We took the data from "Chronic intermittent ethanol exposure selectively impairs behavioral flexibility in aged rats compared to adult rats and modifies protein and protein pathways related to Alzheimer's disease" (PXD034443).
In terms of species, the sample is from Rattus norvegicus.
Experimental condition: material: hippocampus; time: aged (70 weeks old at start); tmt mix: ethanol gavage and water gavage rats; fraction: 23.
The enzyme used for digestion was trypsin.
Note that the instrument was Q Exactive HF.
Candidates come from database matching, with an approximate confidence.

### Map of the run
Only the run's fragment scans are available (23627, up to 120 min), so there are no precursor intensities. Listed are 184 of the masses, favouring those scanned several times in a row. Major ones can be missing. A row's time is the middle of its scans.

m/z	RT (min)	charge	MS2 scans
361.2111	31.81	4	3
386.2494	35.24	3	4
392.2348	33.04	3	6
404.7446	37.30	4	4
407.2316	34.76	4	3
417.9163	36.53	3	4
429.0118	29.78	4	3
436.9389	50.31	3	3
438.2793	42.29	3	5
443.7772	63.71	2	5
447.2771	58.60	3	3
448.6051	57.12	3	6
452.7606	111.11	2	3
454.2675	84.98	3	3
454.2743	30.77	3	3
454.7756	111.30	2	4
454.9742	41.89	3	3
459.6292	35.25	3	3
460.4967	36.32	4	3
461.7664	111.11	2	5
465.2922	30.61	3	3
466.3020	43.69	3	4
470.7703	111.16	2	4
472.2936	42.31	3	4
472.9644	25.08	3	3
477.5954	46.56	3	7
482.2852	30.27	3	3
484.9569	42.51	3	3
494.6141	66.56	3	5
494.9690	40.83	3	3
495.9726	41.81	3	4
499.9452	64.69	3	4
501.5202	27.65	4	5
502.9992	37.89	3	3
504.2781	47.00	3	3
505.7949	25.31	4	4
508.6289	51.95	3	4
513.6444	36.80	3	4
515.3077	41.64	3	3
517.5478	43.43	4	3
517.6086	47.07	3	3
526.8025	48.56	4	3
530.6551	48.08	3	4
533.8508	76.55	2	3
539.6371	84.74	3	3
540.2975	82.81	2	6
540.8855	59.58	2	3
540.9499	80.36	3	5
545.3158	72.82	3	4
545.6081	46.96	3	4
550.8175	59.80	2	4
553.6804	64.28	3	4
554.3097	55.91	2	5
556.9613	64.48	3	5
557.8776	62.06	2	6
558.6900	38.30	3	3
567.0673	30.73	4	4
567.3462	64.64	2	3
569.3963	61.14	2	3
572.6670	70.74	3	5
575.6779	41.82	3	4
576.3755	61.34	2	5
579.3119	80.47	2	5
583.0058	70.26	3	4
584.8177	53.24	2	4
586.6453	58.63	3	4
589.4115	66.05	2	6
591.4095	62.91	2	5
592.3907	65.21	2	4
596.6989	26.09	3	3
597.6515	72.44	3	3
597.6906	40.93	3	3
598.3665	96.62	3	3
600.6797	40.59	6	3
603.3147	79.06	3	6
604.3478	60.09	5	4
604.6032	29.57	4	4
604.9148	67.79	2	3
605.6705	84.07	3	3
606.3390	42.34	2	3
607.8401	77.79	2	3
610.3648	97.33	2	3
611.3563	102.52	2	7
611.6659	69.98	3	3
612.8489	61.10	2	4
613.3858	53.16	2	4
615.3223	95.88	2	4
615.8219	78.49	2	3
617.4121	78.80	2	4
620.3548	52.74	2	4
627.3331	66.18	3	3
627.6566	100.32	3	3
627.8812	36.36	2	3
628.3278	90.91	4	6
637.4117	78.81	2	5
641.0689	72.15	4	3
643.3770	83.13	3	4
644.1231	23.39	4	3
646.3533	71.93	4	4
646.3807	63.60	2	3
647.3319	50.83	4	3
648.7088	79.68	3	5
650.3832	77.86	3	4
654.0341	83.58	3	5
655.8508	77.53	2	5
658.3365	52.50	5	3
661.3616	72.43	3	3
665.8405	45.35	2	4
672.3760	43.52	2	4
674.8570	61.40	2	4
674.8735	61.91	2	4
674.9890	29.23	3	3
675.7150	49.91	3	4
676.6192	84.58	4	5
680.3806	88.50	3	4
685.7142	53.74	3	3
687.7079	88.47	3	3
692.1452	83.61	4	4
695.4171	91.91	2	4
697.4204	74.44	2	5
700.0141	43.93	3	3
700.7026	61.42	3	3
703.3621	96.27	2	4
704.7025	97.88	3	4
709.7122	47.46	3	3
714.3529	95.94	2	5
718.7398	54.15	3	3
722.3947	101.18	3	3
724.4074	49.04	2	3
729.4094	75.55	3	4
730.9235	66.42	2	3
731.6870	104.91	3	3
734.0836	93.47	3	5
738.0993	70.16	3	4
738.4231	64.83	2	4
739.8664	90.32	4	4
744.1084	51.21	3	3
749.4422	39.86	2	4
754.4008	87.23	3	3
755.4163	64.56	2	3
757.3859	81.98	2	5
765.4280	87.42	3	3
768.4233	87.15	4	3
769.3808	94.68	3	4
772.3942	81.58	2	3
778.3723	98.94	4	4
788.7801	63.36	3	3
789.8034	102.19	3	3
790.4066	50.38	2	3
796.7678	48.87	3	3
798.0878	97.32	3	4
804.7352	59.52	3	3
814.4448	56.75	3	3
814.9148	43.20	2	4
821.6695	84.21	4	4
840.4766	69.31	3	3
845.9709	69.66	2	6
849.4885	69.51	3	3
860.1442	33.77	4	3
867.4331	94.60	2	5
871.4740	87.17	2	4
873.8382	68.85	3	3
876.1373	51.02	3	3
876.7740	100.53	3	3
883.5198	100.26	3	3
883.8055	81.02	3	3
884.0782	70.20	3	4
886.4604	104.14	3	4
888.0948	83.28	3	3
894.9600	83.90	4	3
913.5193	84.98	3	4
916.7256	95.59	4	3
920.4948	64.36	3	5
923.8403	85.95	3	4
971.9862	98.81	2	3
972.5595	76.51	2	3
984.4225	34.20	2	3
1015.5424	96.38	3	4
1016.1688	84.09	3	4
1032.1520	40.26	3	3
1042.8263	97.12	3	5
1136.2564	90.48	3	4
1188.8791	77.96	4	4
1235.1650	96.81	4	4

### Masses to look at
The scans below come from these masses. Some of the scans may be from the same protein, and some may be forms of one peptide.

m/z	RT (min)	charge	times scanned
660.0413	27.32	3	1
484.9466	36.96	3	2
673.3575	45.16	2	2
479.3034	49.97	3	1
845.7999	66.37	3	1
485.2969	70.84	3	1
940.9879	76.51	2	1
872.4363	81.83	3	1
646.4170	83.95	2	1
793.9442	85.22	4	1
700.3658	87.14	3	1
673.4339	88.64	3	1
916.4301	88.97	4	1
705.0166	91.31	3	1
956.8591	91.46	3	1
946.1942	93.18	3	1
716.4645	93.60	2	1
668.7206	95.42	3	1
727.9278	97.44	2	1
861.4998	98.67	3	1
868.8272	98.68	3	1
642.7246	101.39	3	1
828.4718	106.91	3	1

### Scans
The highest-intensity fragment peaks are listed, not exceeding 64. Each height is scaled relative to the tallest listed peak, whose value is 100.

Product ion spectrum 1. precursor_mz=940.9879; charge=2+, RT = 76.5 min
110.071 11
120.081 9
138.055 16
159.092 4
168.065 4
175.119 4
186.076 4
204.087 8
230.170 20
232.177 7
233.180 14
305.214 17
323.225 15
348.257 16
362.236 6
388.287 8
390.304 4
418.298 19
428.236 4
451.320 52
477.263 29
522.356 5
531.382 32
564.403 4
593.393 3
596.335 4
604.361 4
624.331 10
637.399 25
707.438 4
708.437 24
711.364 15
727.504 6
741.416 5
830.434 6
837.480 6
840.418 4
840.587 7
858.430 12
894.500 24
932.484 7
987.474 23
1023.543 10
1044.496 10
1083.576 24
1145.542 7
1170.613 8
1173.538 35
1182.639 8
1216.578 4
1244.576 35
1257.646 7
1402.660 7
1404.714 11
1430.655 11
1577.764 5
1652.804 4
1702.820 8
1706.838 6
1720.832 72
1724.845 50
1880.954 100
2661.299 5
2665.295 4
Peak identities: 451.320: y1 | 637.399: y2 | 708.437: y3 | 837.480: y4 | 894.500: y5 | 1023.543: y6 | 1170.613: y7 | 1257.646: y8 | 1404.714: y9 | 362.236: b1 | 477.263: b2 | 624.331: b3 | 711.364: b4 | 858.430: b5 | 987.474: b6 | 1044.496: b7 | 1173.538: b8 | 1244.576: b9 | 1430.655: b10 | 840.418: b5-H2O | 596.335: a3 | 830.434: a5 | 1145.542: a8 | 1216.578: a9 | 1402.660: a10 | 120.081: F immonium | 159.092: W immonium | 305.214: tag ion
Best hit: [+304.2071]-GDFSFEGEAWK[+304.2071] (almost certain)

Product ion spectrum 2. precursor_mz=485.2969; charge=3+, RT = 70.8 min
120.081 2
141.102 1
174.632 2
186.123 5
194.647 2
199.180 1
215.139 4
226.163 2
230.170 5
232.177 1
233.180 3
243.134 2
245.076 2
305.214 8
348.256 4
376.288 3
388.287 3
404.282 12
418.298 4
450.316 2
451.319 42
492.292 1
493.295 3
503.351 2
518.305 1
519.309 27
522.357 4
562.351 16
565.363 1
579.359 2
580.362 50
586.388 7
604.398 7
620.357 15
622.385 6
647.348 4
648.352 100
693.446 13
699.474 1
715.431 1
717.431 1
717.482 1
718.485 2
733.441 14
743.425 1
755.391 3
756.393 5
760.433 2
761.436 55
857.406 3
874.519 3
Peak identities: 451.319: y1 | 226.163: y1++ | 580.362: y2 | 693.446: y3 | 404.282: b1 | 519.309: b2 | 648.352: b3 | 761.436: b4 | 874.519: b5 | 562.351: y2-H2O | 743.425: b4-H2O | 376.288: a1 | 620.357: a3 | 733.441: a4 | 215.139: int. EL-CO | 243.134: int. EL | 245.076: int. DE | 305.214: tag ion
Best hit: [+304.2071]-VDELLEK[+304.2071] (almost certain)

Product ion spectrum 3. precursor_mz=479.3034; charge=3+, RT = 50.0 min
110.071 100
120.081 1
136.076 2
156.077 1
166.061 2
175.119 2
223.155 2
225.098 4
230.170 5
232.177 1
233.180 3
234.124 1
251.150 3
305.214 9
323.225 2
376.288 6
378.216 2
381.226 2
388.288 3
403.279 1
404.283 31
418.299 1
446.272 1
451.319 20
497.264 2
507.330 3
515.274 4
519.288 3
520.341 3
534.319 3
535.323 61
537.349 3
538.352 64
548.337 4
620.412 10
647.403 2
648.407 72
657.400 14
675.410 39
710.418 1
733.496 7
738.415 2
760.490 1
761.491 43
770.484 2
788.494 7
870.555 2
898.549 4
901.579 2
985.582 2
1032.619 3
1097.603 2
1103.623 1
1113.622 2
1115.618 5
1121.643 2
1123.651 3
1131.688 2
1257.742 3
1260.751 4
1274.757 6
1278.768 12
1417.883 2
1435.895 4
Peak identities: 451.319: y1 | 538.352: y2 | 675.410: y3 | 788.494: y4 | 901.579: y5 | 1032.619: y6 | 404.283: b1 | 535.323: b2 | 648.407: b3 | 761.491: b4 | 898.549: b5 | 985.582: b6 | 520.341: y2-H2O | 657.400: y3-H2O | 770.484: y4-H2O | 376.288: a1 | 507.330: a2 | 620.412: a3 | 733.496: a4 | 870.555: a5 | 1435.895: prec | 223.155: int. LH-CO | 225.098: int. HS | 251.150: int. LH | 110.071: H immonium | 305.214: tag ion
Best hit: [+304.2071]-VMLLHSK[+304.2071] (almost certain)

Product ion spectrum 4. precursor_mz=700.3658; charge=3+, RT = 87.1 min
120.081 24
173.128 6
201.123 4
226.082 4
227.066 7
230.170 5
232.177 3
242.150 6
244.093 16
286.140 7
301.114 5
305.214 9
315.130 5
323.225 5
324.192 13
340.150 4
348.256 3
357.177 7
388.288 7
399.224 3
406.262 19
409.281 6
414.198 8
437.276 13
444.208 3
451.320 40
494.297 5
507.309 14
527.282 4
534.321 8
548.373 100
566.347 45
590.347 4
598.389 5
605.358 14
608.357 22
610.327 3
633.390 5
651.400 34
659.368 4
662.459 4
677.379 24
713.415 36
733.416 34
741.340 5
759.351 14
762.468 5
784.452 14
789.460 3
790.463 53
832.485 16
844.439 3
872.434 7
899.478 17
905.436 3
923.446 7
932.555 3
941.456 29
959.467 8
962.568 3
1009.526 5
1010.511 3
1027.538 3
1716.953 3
Peak identities: 451.320: y1 | 566.347: y2 | 713.415: y3 | 784.452: y4 | 899.478: y5 | 1027.538: y6 | 406.262: b1 | 507.309: b2 | 608.357: b3 | 759.351: b4 | 872.434: b5 | 959.467: b6 | 1009.526: y6-H2O | 1010.511: y6-NH3 | 590.347: b3-H2O | 741.340: b4-H2O | 941.456: b6-H2O | 844.439: a5 | 315.130: int. QDA | 357.177: int. LQD | 444.208: int. SLQD | 120.081: F immonium | 305.214: tag ion
Best hit: [+304.2071]-TTTC[+47.9847]ISLQDAFDK[+304.2071] (highly likely)

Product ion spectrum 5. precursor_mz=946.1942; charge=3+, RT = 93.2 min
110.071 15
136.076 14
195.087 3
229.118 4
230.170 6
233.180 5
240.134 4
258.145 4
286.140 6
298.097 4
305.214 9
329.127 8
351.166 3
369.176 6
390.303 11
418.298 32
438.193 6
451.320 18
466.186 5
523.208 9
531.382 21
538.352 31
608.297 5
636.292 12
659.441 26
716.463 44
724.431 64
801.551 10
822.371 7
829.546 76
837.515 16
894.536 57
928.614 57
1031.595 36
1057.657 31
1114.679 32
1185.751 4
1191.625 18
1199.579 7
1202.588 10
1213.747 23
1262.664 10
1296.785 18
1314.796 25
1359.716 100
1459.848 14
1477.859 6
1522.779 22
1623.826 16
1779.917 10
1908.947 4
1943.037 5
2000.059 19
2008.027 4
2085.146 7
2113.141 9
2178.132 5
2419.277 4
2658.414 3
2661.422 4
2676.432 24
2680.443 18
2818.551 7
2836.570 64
Peak identities: 451.320: y1 | 538.352: y2 | 724.431: y3 | 837.515: y4 | 894.536: y5 | 1031.595: y6 | 1191.625: y7 | 1262.664: y8 | 1359.716: y9 | 1522.779: y10 | 1623.826: y11 | 1779.917: y13 | 1908.947: y14 | 2008.027: y15 | 2178.132: y17 | 2419.277: y19 | 418.298: b1 | 531.382: b2 | 659.441: b3 | 716.463: b4 | 829.546: b5 | 928.614: b6 | 1057.657: b7 | 1114.679: b8 | 1213.747: b9 | 1314.796: b10 | 1477.859: b11 | 1943.037: b15 | 2000.059: b16 | 2113.141: b17 | 1296.785: b10-H2O | 1459.848: b11-H2O | 390.303: a1 | 801.551: a5 | 1185.751: a9 | 2085.146: a17 | 2836.570: prec | 195.087: int. HG | 229.118: int. VE | 240.134: int. GVT-H2O | 258.145: int. GVT | 286.140: int. VEG | 298.097: int. C[+57.0215]H | 329.127: int. PAC[+57.0215] | 466.186: int. PAC[+57.0215]H | 523.208: int. PAC[+57.0215]HG | 636.292: int. PAC[+57.0215]HGI | 110.071: H immonium | 136.076: Y immonium | 305.214: tag ion
Best hit: [+304.2071]-ILQGLVEGVTYPAC[+57.0215]HGIWSK[+304.2071] (almost certain)

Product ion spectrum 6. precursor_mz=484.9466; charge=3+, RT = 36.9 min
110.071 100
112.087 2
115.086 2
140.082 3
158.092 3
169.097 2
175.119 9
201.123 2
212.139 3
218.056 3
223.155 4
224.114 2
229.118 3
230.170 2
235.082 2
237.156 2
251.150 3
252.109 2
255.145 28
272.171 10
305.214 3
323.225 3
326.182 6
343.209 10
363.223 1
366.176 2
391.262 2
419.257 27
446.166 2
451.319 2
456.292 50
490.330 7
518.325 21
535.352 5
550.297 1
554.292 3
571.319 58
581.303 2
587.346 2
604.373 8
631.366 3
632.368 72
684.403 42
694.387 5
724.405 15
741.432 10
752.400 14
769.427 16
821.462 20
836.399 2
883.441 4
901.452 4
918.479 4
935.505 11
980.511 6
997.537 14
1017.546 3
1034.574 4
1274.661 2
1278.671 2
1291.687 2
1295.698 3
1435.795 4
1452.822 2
Peak identities: 175.119: y1 | 272.171: y2 | 343.209: y3 | 456.292: y4 | 571.319: y5 | 684.403: y6 | 821.462: y7 | 935.505: y8 | 1034.574: y9 | 419.257: b1 | 518.325: b2 | 632.368: b3 | 769.427: b4 | 997.537: b6 | 158.092: y1-NH3 | 255.145: y2-NH3 | 326.182: y3-NH3 | 554.292: y5-NH3 | 918.479: y8-NH3 | 1017.546: y9-NH3 | 752.400: b4-NH3 | 980.511: b6-NH3 | 391.262: a1 | 490.330: a2 | 604.373: a3 | 741.432: a4 | 1452.822: prec | 169.097: int. AP | 201.123: int. LD-CO | 223.155: int. HL-CO | 224.114: int. NH-CO | 229.118: int. LD | 251.150: int. HL | 252.109: int. NH | 366.176: int. HLD | 110.071: H immonium | 112.087: R-NH3 immonium | 305.214: tag ion
Best hit: [+304.2071]-NVNHLDIAPR (almost certain)

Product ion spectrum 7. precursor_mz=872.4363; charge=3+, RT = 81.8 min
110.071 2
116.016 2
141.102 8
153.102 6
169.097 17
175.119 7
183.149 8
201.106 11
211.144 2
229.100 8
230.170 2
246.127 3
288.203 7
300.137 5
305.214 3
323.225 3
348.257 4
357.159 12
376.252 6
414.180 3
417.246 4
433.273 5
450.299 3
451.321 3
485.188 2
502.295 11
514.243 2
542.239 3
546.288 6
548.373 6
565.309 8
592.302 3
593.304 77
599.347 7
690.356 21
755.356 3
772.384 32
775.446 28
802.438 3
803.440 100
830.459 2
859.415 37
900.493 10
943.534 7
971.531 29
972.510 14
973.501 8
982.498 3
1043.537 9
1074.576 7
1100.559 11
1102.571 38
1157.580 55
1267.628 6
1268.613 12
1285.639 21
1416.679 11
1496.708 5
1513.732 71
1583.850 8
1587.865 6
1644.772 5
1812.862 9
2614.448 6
Peak identities: 175.119: y1 | 288.203: y2 | 417.246: y3 | 546.288: y4 | 772.384: y6 | 859.415: y7 | 1043.537: y9 | 1100.559: y10 | 1157.580: y11 | 1285.639: y12 | 1416.679: y13 | 1513.732: y14 | 1644.772: y15 | 1812.862: y17 | 376.252: b1 | 433.273: b2 | 593.304: b3 | 690.356: b4 | 803.440: b5 | 900.493: b6 | 971.531: b7 | 1102.571: b8 | 755.356: y6-NH3 | 1267.628: y12-H2O | 1268.613: y12-NH3 | 1496.708: y14-NH3 | 348.257: a1 | 565.309: a3 | 775.446: a5 | 943.534: a7 | 1074.576: a8 | 141.102: int. PA-CO | 169.097: int. PA | 183.149: int. PL-CO | 201.106: int. MP-CO | 211.144: int. PL | 229.100: int. MP | 300.137: int. PAM | 357.159: int. PMQ | 414.180: int. PMQG | 485.188: int. PEEE | 542.239: int. PMQGGA | 305.214: tag ion
Best hit: [+304.2071]-AGC[+57.0215]PLPAMPMQGGALSPEEELR (almost certain)

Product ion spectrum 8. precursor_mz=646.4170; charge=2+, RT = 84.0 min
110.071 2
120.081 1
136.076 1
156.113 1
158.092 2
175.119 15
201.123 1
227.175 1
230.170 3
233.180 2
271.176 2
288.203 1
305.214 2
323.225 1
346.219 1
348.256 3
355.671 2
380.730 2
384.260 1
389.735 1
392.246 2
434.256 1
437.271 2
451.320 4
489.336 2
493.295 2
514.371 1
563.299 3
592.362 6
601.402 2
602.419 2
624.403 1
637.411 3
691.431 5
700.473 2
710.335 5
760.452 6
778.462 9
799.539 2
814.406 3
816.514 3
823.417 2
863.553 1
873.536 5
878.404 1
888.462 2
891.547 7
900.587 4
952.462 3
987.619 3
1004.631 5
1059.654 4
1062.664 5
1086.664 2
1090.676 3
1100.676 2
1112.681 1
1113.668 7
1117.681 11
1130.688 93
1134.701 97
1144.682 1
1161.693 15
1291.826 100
Peak identities: 175.119: y1 | 288.203: y2 | 514.371: y4 | 601.402: y5 | 700.473: y6 | 799.539: y7 | 900.587: y8 | 392.246: b1 | 493.295: b2 | 592.362: b3 | 691.431: b4 | 778.462: b5 | 891.547: b6 | 1004.631: b7 | 158.092: y1-NH3 | 271.176: y2-NH3 | 384.260: y3-NH3 | 760.452: b5-H2O | 873.536: b6-H2O | 863.553: a6 | 637.411: prec-H2O++ | 1291.826: prec | 305.214: tag ion
Best hit: [+304.2071]-STVVSLLLR (almost certain)

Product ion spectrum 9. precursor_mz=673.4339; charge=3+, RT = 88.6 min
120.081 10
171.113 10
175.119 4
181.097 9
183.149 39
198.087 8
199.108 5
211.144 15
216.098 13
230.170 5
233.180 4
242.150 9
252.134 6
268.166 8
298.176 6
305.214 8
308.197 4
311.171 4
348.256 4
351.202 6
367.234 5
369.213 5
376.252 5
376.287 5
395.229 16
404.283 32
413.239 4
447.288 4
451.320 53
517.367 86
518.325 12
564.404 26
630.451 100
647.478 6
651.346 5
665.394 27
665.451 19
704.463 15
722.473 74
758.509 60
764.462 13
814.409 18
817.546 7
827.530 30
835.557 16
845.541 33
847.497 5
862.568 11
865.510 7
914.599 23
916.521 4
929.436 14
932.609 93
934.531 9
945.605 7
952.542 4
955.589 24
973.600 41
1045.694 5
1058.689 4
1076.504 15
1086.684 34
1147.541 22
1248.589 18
Peak identities: 451.320: y1 | 564.404: y2 | 665.451: y3 | 722.473: y4 | 835.557: y5 | 932.609: y6 | 1045.694: y7 | 404.283: b1 | 517.367: b2 | 630.451: b3 | 758.509: b4 | 845.541: b5 | 973.600: b6 | 1086.684: b7 | 704.463: y4-H2O | 817.546: y5-H2O | 914.599: y6-H2O | 827.530: b5-H2O | 955.589: b6-H2O | 376.287: a1 | 945.605: a6 | 1058.689: a7 | 171.113: int. IG | 183.149: int. LP-CO | 198.087: int. QS-H2O | 211.144: int. LP | 216.098: int. QS | 242.150: int. IQ | 268.166: int. PIG | 369.213: int. PIGT | 305.214: tag ion
Best hit: [+304.2071]-VIIQSQLPIGTLK[+304.2071] (about even) / [+304.2071]-VILQSQLPIGTLK[+304.2071] (about even)
These differ only by I and L, which have the same mass.

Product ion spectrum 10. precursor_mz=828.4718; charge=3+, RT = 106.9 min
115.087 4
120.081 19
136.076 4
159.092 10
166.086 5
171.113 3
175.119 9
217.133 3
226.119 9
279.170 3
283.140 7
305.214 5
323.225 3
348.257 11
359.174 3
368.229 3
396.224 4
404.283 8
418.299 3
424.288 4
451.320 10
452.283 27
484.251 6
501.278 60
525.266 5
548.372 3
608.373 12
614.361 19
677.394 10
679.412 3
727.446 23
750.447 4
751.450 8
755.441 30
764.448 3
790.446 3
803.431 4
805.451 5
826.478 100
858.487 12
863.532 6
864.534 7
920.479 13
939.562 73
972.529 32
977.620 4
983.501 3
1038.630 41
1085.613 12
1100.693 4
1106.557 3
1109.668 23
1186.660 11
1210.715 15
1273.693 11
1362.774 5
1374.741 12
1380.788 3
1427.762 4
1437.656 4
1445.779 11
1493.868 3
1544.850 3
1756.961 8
Peak identities: 175.119: y1 | 501.278: y5 | 614.361: y6 | 727.446: y7 | 858.487: y8 | 972.529: y9 | 1085.613: y10 | 1186.660: y11 | 1273.693: y12 | 1374.741: y13 | 1445.779: y14 | 1544.850: y15 | 404.283: b1 | 608.373: b3 | 755.441: b4 | 826.478: b5 | 939.562: b6 | 1038.630: b7 | 1109.668: b8 | 1210.715: b9 | 1756.961: b14 | 484.251: y5-NH3 | 1427.762: y14-H2O | 1380.788: b11-H2O | 1493.868: b12-H2O | 171.113: int. VA | 359.174: int. LNM | 120.081: F immonium | 305.214: tag ion
Best hit: [+304.2071]-VFGFAIVATSTLNMLIPSAAR (almost certain)

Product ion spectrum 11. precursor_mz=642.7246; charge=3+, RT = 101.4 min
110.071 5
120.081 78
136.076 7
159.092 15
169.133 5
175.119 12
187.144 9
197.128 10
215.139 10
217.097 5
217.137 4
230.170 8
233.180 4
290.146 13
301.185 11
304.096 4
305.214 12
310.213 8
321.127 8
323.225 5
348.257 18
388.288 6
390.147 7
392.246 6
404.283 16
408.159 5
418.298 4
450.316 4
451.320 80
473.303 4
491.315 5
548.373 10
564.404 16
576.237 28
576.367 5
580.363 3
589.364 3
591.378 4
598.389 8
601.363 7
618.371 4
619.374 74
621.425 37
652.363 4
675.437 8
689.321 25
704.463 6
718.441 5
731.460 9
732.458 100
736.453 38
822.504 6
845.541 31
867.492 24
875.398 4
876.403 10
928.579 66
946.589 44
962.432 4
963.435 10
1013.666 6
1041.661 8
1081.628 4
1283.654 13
Peak identities: 451.320: y1 | 564.404: y2 | 621.425: y3 | 736.453: y4 | 867.492: y5 | 1081.628: y7 | 404.283: b1 | 491.315: b2 | 619.374: b3 | 732.458: b4 | 845.541: b5 | 946.589: b6 | 718.441: y4-H2O | 473.303: b2-H2O | 601.363: b3-H2O | 928.579: b6-H2O | 1041.661: b7-H2O | 591.378: a3 | 704.463: a4 | 187.144: int. LT-CO | 197.128: int. LT-H2O | 215.139: int. LT | 304.096: int. MDG | 305.214: tag ion
Best hit: [+304.2071]-VSQLLTLMDGLK[+304.2071] (almost certain)

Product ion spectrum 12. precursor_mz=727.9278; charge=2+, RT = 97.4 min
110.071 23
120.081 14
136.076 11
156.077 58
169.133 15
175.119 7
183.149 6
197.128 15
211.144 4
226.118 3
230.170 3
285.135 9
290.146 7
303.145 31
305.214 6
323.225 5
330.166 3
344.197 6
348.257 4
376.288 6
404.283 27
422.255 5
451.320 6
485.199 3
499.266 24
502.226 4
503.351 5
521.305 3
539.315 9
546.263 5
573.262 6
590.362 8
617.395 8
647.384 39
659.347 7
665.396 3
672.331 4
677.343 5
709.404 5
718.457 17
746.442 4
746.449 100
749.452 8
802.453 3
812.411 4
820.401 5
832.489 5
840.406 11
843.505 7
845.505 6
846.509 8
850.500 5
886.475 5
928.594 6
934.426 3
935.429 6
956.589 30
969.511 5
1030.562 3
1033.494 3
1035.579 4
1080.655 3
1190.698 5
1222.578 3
Peak identities: 156.077: y1 | 303.145: y2 | 499.266: y4 | 709.404: y6 | 404.283: b1 | 590.362: b2 | 647.384: b3 | 746.449: b4 | 843.505: b5 | 956.589: b6 | 285.135: y2-H2O | 376.288: a1 | 718.457: a4 | 928.594: a6 | 169.133: int. VP-CO | 183.149: int. PI-CO | 197.128: int. VP | 211.144: int. PI | 344.197: int. PVF | 110.071: H immonium | 120.081: F immonium | 305.214: tag ion
Best hit: [+304.2071]-VWGVPIPVFH (almost certain)

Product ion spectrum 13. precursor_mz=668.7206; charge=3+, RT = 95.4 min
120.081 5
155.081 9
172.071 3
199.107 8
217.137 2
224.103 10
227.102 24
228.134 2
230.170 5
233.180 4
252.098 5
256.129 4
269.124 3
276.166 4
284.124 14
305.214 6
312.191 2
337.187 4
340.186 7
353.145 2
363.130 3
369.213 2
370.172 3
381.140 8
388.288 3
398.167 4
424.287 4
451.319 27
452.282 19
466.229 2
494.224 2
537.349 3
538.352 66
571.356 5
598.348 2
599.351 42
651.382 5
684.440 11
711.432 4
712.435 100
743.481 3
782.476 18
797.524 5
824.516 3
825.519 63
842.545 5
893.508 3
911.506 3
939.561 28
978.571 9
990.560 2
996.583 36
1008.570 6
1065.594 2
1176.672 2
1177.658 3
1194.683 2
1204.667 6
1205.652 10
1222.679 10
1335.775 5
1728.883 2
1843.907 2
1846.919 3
Peak identities: 451.319: y1 | 538.352: y2 | 782.476: y4 | 1008.570: y6 | 1065.594: y7 | 452.282: b1 | 599.351: b2 | 712.435: b3 | 825.519: b4 | 939.561: b5 | 996.583: b6 | 1222.679: b8 | 651.382: y3-H2O | 893.508: y5-H2O | 990.560: y6-H2O | 978.571: b6-H2O | 1204.667: b8-H2O | 1205.652: b8-NH3 | 424.287: a1 | 571.356: a2 | 684.440: a3 | 797.524: a4 | 1194.683: a8 | 155.081: int. GP | 172.071: int. NG | 199.107: int. PE-CO | 227.102: int. PE | 228.134: int. IN | 269.124: int. NGP | 284.124: int. GPE | 340.186: int. PEI | 398.167: int. NGPE | 120.081: F immonium | 305.214: tag ion
Best hit: [+304.2071]-FFLINGPEIMSK[+304.2071] (almost certain)

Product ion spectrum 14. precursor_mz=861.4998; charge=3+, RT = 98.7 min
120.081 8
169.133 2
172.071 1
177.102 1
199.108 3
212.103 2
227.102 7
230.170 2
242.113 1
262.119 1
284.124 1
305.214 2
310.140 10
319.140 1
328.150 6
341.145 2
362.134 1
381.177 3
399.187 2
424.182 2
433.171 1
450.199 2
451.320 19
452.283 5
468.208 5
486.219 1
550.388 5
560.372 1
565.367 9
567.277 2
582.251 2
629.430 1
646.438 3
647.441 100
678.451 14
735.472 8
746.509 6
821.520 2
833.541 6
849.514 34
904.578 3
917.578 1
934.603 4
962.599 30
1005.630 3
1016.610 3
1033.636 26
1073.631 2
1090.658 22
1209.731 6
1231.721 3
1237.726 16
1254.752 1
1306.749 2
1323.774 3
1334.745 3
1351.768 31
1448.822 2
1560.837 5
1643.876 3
Peak identities: 451.320: y1 | 550.388: y2 | 647.441: y3 | 746.509: y4 | 833.541: y5 | 904.578: y6 | 1005.630: y7 | 1231.721: y9 | 452.283: b1 | 565.367: b2 | 678.451: b3 | 735.472: b4 | 849.514: b5 | 962.599: b6 | 1033.636: b7 | 1090.658: b8 | 1237.726: b9 | 1351.768: b10 | 1448.822: b11 | 629.430: y3-H2O | 1016.610: b7-NH3 | 1073.631: b8-NH3 | 1334.745: b10-NH3 | 1560.837: b12-NH3 | 821.520: a5 | 934.603: a6 | 1209.731: a9 | 1323.774: a10 | 172.071: int. GN | 199.108: int. PE-CO | 212.103: int. NP | 227.102: int. PE | 262.119: int. FN | 310.140: int. PET-H2O | 319.140: int. GFN | 328.150: int. PET | 341.145: int. NPE | 399.187: int. PETA | 486.219: int. PETAS | 120.081: F immonium | 305.214: tag ion
Best hit: [+304.2071]-FLLGNLAGFNPETASVPVK[+304.2071] (almost certain)

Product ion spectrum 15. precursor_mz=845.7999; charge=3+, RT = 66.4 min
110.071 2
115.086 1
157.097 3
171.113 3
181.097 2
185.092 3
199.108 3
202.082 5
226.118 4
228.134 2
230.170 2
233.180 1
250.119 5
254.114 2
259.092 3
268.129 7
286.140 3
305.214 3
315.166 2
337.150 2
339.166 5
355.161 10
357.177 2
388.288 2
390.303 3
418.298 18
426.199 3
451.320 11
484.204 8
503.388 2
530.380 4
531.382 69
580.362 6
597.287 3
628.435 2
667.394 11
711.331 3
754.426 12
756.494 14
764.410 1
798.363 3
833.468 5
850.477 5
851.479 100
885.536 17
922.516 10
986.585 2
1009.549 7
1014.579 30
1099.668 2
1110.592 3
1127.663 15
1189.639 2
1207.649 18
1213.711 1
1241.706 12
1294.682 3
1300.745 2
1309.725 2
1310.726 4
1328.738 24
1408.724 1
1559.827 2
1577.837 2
Peak identities: 451.320: y1 | 580.362: y2 | 667.394: y3 | 754.426: y4 | 851.479: y5 | 922.516: y6 | 1009.549: y7 | 1110.592: y8 | 1207.649: y9 | 1294.682: y10 | 1408.724: y11 | 418.298: b1 | 531.382: b2 | 628.435: b3 | 756.494: b4 | 885.536: b5 | 1014.579: b6 | 1127.663: b7 | 1241.706: b8 | 1328.738: b9 | 833.468: y5-H2O | 1189.639: y9-H2O | 1310.726: b9-H2O | 390.303: a1 | 503.388: a2 | 986.585: a6 | 1099.668: a7 | 1213.711: a8 | 1300.745: a9 | 157.097: int. SP-CO | 171.113: int. PT-CO | 181.097: int. PT-H2O | 185.092: int. SP | 199.108: int. PT | 202.082: int. NS | 226.118: int. PQ | 228.134: int. LN | 259.092: int. EE | 268.129: int. SPT-H2O | 286.140: int. SPT | 315.166: int. LNS | 337.150: int. PQE-H2O | 339.166: int. ELN-H2O | 355.161: int. PQE | 357.177: int. ELN | 484.204: int. PQEE | 597.287: int. PQEEL | 711.331: int. PQEELN | 305.214: tag ion
Best hit: [+304.2071]-IIPQEELNSPTSAPSSEK[+304.2071] (almost certain)

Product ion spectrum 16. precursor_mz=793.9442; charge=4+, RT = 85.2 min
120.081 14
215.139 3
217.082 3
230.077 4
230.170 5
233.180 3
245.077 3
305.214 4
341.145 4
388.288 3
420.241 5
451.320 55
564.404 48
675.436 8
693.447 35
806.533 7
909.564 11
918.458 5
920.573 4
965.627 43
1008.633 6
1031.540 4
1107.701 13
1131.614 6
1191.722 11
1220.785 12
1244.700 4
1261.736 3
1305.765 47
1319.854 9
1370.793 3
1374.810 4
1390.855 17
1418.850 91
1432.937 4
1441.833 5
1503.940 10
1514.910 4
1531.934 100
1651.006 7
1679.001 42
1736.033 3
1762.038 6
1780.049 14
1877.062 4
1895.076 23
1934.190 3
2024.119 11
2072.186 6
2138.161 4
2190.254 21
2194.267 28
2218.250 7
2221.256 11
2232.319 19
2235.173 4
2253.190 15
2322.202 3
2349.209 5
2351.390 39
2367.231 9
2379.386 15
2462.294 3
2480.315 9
Peak identities: 451.320: y1 | 564.404: y2 | 693.447: y3 | 806.533: y4 | 920.573: y5 | 420.241: b1 | 965.627: b3 | 1191.722: b5 | 1305.765: b6 | 1418.850: b7 | 1531.934: b8 | 1679.001: b9 | 1780.049: b10 | 1895.076: b11 | 2024.119: b12 | 2138.161: b13 | 2253.190: b14 | 2367.231: b15 | 2480.315: b16 | 675.436: y3-H2O | 1514.910: b8-NH3 | 1762.038: b10-H2O | 1877.062: b11-H2O | 2235.173: b14-H2O | 2349.209: b15-H2O | 2462.294: b16-H2O | 1390.855: a7 | 1503.940: a8 | 1651.006: a9 | 217.082: int. TD | 230.077: int. ND | 245.077: int. DE | 341.145: int. PEN | 120.081: F immonium | 305.214: tag ion
Best hit: [+304.2071]-DLK[+304.2071]PENLLFTDENDNLEIK[+304.2071] (almost certain)

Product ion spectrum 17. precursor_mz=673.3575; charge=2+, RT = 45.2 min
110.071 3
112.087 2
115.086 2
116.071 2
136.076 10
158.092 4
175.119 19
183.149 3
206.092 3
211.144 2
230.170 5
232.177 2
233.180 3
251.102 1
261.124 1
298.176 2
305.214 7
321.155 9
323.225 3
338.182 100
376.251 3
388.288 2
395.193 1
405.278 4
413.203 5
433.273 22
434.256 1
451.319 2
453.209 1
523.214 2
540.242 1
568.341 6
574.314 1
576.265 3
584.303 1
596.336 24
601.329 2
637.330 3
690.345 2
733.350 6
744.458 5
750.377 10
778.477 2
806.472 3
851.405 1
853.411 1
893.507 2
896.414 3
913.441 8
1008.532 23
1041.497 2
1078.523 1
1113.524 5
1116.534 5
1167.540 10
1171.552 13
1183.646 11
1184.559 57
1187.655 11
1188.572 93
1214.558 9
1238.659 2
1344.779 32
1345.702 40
Peak identities: 175.119: y1 | 338.182: y2 | 453.209: y3 | 540.242: y4 | 750.377: y6 | 913.441: y7 | 433.273: b1 | 596.336: b2 | 806.472: b4 | 893.507: b5 | 1008.532: b6 | 158.092: y1-NH3 | 321.155: y2-NH3 | 523.214: y4-NH3 | 733.350: y6-NH3 | 896.414: y7-NH3 | 405.278: a1 | 568.341: a2 | 778.477: a4 | 1345.702: prec | 183.149: int. PL-CO | 211.144: int. PL | 261.124: int. YP | 298.176: int. PLS | 413.203: int. PLSD | 576.265: int. PLSDY | 112.087: R-NH3 immonium | 136.076: Y immonium | 305.214: tag ion
Best hit: [+304.2071]-QYPLSDYR (almost certain)

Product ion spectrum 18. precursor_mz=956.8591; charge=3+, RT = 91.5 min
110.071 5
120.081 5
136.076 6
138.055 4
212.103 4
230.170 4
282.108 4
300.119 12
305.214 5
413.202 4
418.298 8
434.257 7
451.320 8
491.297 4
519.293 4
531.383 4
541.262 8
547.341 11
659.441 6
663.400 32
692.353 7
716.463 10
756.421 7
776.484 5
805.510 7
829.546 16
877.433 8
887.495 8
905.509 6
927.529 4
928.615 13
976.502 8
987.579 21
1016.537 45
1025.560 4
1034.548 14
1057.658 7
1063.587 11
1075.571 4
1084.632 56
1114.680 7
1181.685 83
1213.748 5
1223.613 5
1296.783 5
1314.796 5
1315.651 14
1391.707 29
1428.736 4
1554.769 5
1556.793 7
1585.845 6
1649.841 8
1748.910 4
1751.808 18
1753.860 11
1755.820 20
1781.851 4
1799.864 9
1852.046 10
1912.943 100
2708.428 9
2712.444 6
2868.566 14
Compared with scan 5, the neutral mass is about 31.99 Da heavier. Shared peaks include that scan's b4, b5, b6, b7, b8, b9, b10 and y1. Moved by the same mass: scan 5's y3 to 756.421, y6 to 1063.587, y7 to 1223.613, y9 to 1391.707, y10 to 1554.769.
Peak identities: 451.320: y1 | 756.421: y3 | 1063.587: y6 | 1223.613: y7 | 1391.707: y9 | 1554.769: y10 | 418.298: b1 | 531.383: b2 | 659.441: b3 | 716.463: b4 | 829.546: b5 | 928.615: b6 | 1057.658: b7 | 1114.680: b8 | 1213.748: b9 | 1314.796: b10 | 1296.783: b10-H2O | 2868.566: prec | 110.071: H immonium | 136.076: Y immonium | 305.214: tag ion
Best hit: [+304.2071]-ILQGLVEGVTYPAC[+57.0215]HGIW[+31.9898]SK[+304.2071] (highly likely)

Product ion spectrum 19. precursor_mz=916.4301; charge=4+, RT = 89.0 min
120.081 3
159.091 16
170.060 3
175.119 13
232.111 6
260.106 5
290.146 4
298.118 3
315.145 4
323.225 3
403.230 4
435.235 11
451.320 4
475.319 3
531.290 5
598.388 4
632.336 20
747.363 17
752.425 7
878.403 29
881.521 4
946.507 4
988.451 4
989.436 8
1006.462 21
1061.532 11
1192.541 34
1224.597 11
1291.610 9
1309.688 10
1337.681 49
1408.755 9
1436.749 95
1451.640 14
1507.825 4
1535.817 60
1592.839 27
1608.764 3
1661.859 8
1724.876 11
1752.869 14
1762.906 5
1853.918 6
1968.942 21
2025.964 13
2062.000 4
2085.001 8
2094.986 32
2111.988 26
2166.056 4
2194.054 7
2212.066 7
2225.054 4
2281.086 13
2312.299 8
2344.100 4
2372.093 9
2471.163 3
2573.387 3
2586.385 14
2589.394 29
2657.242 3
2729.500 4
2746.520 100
Peak identities: 175.119: y1 | 290.146: y2 | 403.230: y3 | 531.290: y5 | 632.336: y6 | 747.363: y7 | 878.403: y8 | 1006.462: y9 | 1192.541: y10 | 1291.610: y11 | 1451.640: y12 | 946.507: b5 | 1061.532: b6 | 1224.597: b7 | 1337.681: b8 | 1436.749: b9 | 1535.817: b10 | 1592.839: b11 | 1752.869: b12 | 1853.918: b13 | 1968.942: b14 | 2025.964: b15 | 2212.066: b17 | 2372.093: b18 | 2471.163: b19 | 2657.242: b20 | 988.451: y9-H2O | 989.436: y9-NH3 | 2094.986: b16-H2O | 2194.054: b17-H2O | 1309.688: a8 | 1408.755: a9 | 1507.825: a10 | 1724.876: a12 | 2344.100: a18 | 232.111: int. VC[+57.0215]-CO | 260.106: int. VC[+57.0215] | 315.145: int. WQ | 159.091: W immonium
Best hit: [+304.2071]-WRPSDDYLVVGC[+57.0215]TDGSVC[+57.0215]VWQMDTGALDR (highly likely)

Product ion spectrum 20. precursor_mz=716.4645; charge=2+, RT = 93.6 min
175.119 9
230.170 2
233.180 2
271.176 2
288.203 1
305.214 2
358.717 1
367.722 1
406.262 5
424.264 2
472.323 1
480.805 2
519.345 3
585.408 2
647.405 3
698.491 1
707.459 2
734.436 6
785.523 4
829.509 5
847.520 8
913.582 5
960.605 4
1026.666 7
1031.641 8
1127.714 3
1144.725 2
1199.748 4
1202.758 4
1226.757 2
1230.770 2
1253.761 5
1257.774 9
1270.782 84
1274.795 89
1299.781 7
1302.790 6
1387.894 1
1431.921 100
Peak identities: 175.119: y1 | 288.203: y2 | 472.323: y4 | 585.408: y5 | 698.491: y6 | 785.523: y7 | 913.582: y8 | 1026.666: y9 | 406.262: b1 | 519.345: b2 | 647.405: b3 | 734.436: b4 | 847.520: b5 | 960.605: b6 | 1031.641: b7 | 1144.725: b8 | 271.176: y2-NH3 | 829.509: b5-H2O | 707.459: prec-H2O++ | 1431.921: prec | 305.214: tag ion
Best hit: [+304.2071]-TIQSIIAIIR (almost certain)

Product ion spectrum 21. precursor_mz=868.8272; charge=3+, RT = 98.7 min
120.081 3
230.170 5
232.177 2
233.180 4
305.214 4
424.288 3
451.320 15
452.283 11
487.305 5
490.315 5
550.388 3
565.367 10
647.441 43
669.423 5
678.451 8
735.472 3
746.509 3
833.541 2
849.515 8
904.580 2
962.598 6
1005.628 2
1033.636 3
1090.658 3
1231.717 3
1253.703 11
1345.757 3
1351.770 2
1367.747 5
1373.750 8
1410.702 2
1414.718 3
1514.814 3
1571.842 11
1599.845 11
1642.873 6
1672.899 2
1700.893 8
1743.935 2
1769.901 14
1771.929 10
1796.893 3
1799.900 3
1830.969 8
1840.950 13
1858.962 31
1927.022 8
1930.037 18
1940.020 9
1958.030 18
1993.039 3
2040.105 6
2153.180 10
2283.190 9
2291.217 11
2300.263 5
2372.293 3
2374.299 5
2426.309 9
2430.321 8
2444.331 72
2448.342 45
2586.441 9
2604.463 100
Against scan 14, the neutral mass is about 21.98 Da heavier. Recurring here: that scan's b10, y1, y2, y3, y4, y5, y6 and y7. Moved by the same mass: that scan's y9 to 1253.703.
Peak identities: 451.320: y1 | 550.388: y2 | 647.441: y3 | 746.509: y4 | 833.541: y5 | 904.580: y6 | 1005.628: y7 | 1253.703: y9 | 1367.747: y10 | 1514.814: y11 | 1571.842: y12 | 1642.873: y13 | 1927.022: y16 | 2040.105: y17 | 2153.180: y18 | 452.283: b1 | 565.367: b2 | 678.451: b3 | 735.472: b4 | 849.515: b5 | 962.598: b6 | 1033.636: b7 | 1090.658: b8 | 1351.770: b10 | 1599.845: b12 | 1700.893: b13 | 1771.929: b14 | 1858.962: b15 | 1958.030: b16 | 1840.950: b15-H2O | 1940.020: b16-H2O | 424.288: a1 | 1672.899: a13 | 1743.935: a14 | 1830.969: a15 | 1930.037: a16 | 2604.463: prec | 120.081: F immonium | 305.214: tag ion
Best hit: [+304.2071]-FLLGNLAGFNPETASVPVK[+304.2071] with a sodium ion in place of a proton (+21.982 Da); the site is not settled (highly likely)

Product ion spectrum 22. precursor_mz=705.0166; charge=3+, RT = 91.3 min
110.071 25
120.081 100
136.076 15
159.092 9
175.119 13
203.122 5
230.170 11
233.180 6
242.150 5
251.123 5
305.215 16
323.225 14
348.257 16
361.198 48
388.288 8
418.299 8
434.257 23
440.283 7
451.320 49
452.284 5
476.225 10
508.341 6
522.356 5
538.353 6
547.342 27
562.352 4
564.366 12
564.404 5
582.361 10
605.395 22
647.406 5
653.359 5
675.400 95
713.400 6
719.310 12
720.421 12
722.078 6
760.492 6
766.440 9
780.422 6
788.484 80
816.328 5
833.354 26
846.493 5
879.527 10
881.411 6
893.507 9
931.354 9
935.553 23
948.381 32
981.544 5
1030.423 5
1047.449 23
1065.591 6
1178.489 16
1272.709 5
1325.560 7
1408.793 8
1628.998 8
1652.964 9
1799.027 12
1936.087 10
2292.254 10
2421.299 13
Peak identities: 175.119: y1 | 361.198: y2 | 476.225: y3 | 719.310: y6 | 833.354: y7 | 948.381: y8 | 1047.449: y9 | 1178.489: y10 | 1325.560: y11 | 434.257: b1 | 547.342: b2 | 675.400: b3 | 788.484: b4 | 935.553: b5 | 816.328: y7-NH3 | 931.354: y8-NH3 | 1030.423: y9-NH3 | 647.406: a3 | 760.492: a4 | 242.150: int. IQ | 120.081: F immonium | 159.092: W immonium | 305.215: tag ion
Best hit: [+304.2071]-EIQLFMVDNGADDWR (almost certain)

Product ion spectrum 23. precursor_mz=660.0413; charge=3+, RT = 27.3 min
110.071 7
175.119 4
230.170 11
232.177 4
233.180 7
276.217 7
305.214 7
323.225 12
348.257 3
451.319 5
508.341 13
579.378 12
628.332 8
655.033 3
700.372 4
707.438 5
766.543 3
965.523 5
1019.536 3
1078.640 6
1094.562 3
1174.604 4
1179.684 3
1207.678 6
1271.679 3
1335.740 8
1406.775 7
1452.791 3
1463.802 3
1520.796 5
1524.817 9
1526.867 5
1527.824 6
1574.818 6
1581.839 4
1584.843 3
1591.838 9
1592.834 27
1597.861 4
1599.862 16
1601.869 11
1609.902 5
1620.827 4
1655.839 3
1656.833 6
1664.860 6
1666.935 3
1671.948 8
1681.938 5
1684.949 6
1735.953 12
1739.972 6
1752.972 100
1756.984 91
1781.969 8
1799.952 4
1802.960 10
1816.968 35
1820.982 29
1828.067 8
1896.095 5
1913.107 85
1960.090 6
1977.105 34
Peak identities: 451.319: y1 | 508.341: y2 | 579.378: y3 | 707.438: y4 | 965.523: y6 | 1094.562: y7 | 1526.867: y8 | 1271.679: b5 | 700.372: b6++ | 1078.640: b4-CH4SO | 1207.678: b5-CH4SO | 1335.740: b6-CH4SO | 1406.775: b7-CH4SO | 1463.802: b8-CH4SO | 305.214: tag ion
Best hit: [+304.2071]-M[+15.9949]K[+304.2071]EEEQAGK[+304.2071] (highly likely)

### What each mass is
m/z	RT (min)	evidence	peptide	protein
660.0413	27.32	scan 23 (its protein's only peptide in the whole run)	[+304.2071]-M[+15.9949]K[+304.2071]EEEQAGK[+304.2071]	Rwdd1 (rests on one peptide)
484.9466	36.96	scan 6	[+304.2071]-NVNHLDIAPR	Slc17a7 (or a close relative)
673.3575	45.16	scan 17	[+304.2071]-QYPLSDYR	Magi2
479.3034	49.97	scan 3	[+304.2071]-VMLLHSK[+304.2071]	Kcnn2 (or a close relative)
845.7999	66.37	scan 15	[+304.2071]-IIPQEELNSPTSAPSSEK[+304.2071]	a variant or close relative of Magi2
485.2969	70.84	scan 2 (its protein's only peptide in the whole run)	[+304.2071]-VDELLEK[+304.2071]	Nt5c3a (rests on one peptide)
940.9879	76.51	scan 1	[+304.2071]-GDFSFEGEAWK[+304.2071]	Rps6ka5
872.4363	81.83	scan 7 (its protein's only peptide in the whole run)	[+304.2071]-AGC[+57.0215]PLPAMPMQGGALSPEEELR	Nptx2 (rests on one peptide)
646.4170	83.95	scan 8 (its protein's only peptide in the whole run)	[+304.2071]-STVVSLLLR	Abcb10 (rests on one peptide)
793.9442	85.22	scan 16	[+304.2071]-DLK[+304.2071]PENLLFTDENDNLEIK[+304.2071]	Rps6ka5
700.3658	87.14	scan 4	[+304.2071]-TTTC[+47.9847]ISLQDAFDK[+304.2071]	Wdr7
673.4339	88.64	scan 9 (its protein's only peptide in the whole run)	[+304.2071]-VIIQSQLPIGTLK[+304.2071] (I or L uncertain)	Csf1r (rests on one peptide)
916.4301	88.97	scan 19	[+304.2071]-WRPSDDYLVVGC[+57.0215]TDGSVC[+57.0215]VWQMDTGALDR	Wdr7
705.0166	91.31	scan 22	[+304.2071]-EIQLFMVDNGADDWR	Kcnn2
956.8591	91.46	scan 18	[+304.2071]-ILQGLVEGVTYPAC[+57.0215]HGIW[+31.9898]SK[+304.2071]	Slc17a7 (or a close relative)
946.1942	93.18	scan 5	[+304.2071]-ILQGLVEGVTYPAC[+57.0215]HGIWSK[+304.2071]	Slc17a7 (or a close relative)
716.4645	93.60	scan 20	[+304.2071]-TIQSIIAIIR	Gnai3 (or a close relative)
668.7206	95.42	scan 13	[+304.2071]-FFLINGPEIMSK[+304.2071]	Vcp
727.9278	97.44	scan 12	[+304.2071]-VWGVPIPVFH	Iars2
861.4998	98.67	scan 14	[+304.2071]-FLLGNLAGFNPETASVPVK[+304.2071]	Iars2
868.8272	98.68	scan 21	[+304.2071]-FLLGNLAGFNPETASVPVK[+304.2071] with a sodium ion in place of a proton (+21.982 Da) (unlocalised)	Iars2
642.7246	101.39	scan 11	[+304.2071]-VSQLLTLMDGLK[+304.2071]	Vcp
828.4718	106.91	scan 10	[+304.2071]-VFGFAIVATSTLNMLIPSAAR	Slc17a7

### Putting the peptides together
- Scans 1 and 16: 2 peptides of Ribosomal protein S6 kinase (Rps6ka5, D3ZY17). These scans cover residues 572-590 and 672-682 of its 827 residues.
- Scans 3 and 22: 2 peptides of Small conductance calcium-activated potassium channel protein 2 (Kcnn2, P70604). These scans cover residues 193-207 and 273-279 of its 580 residues. 1 of the peptides could also come from a close relative.
- Scans 4 and 19: 2 peptides of WD repeat-containing protein 7 (Wdr7, Q9ERH3). These scans cover residues 373-385 and 568-596 of its 1488 residues.
- Scans 5, 6, 10 and 18: 3 peptides of Vesicular glutamate transporter 1 (Slc17a7, Q62634). These scans cover residues 146-166, 177-196 and 423-432 of its 560 residues. 2 of the peptides could also come from a close relative.
- Scans 11 and 13: 2 peptides of Transitional endoplasmic reticulum ATPase (Vcp, P46462). These scans cover residues 266-277 and 325-336 of its 806 residues.
- Scans 12, 14 and 21: 2 peptides of Isoleucine--tRNA ligase, mitochondrial (Iars2, A0A0G2K261). These scans cover residues 527-536 and 732-750 of its 986 residues.
- Scans 15 and 17: 2 peptides of Membrane-associated guanylate kinase, WW and PDZ domain-containing protein 2 (Magi2, O88382) or of its close relatives.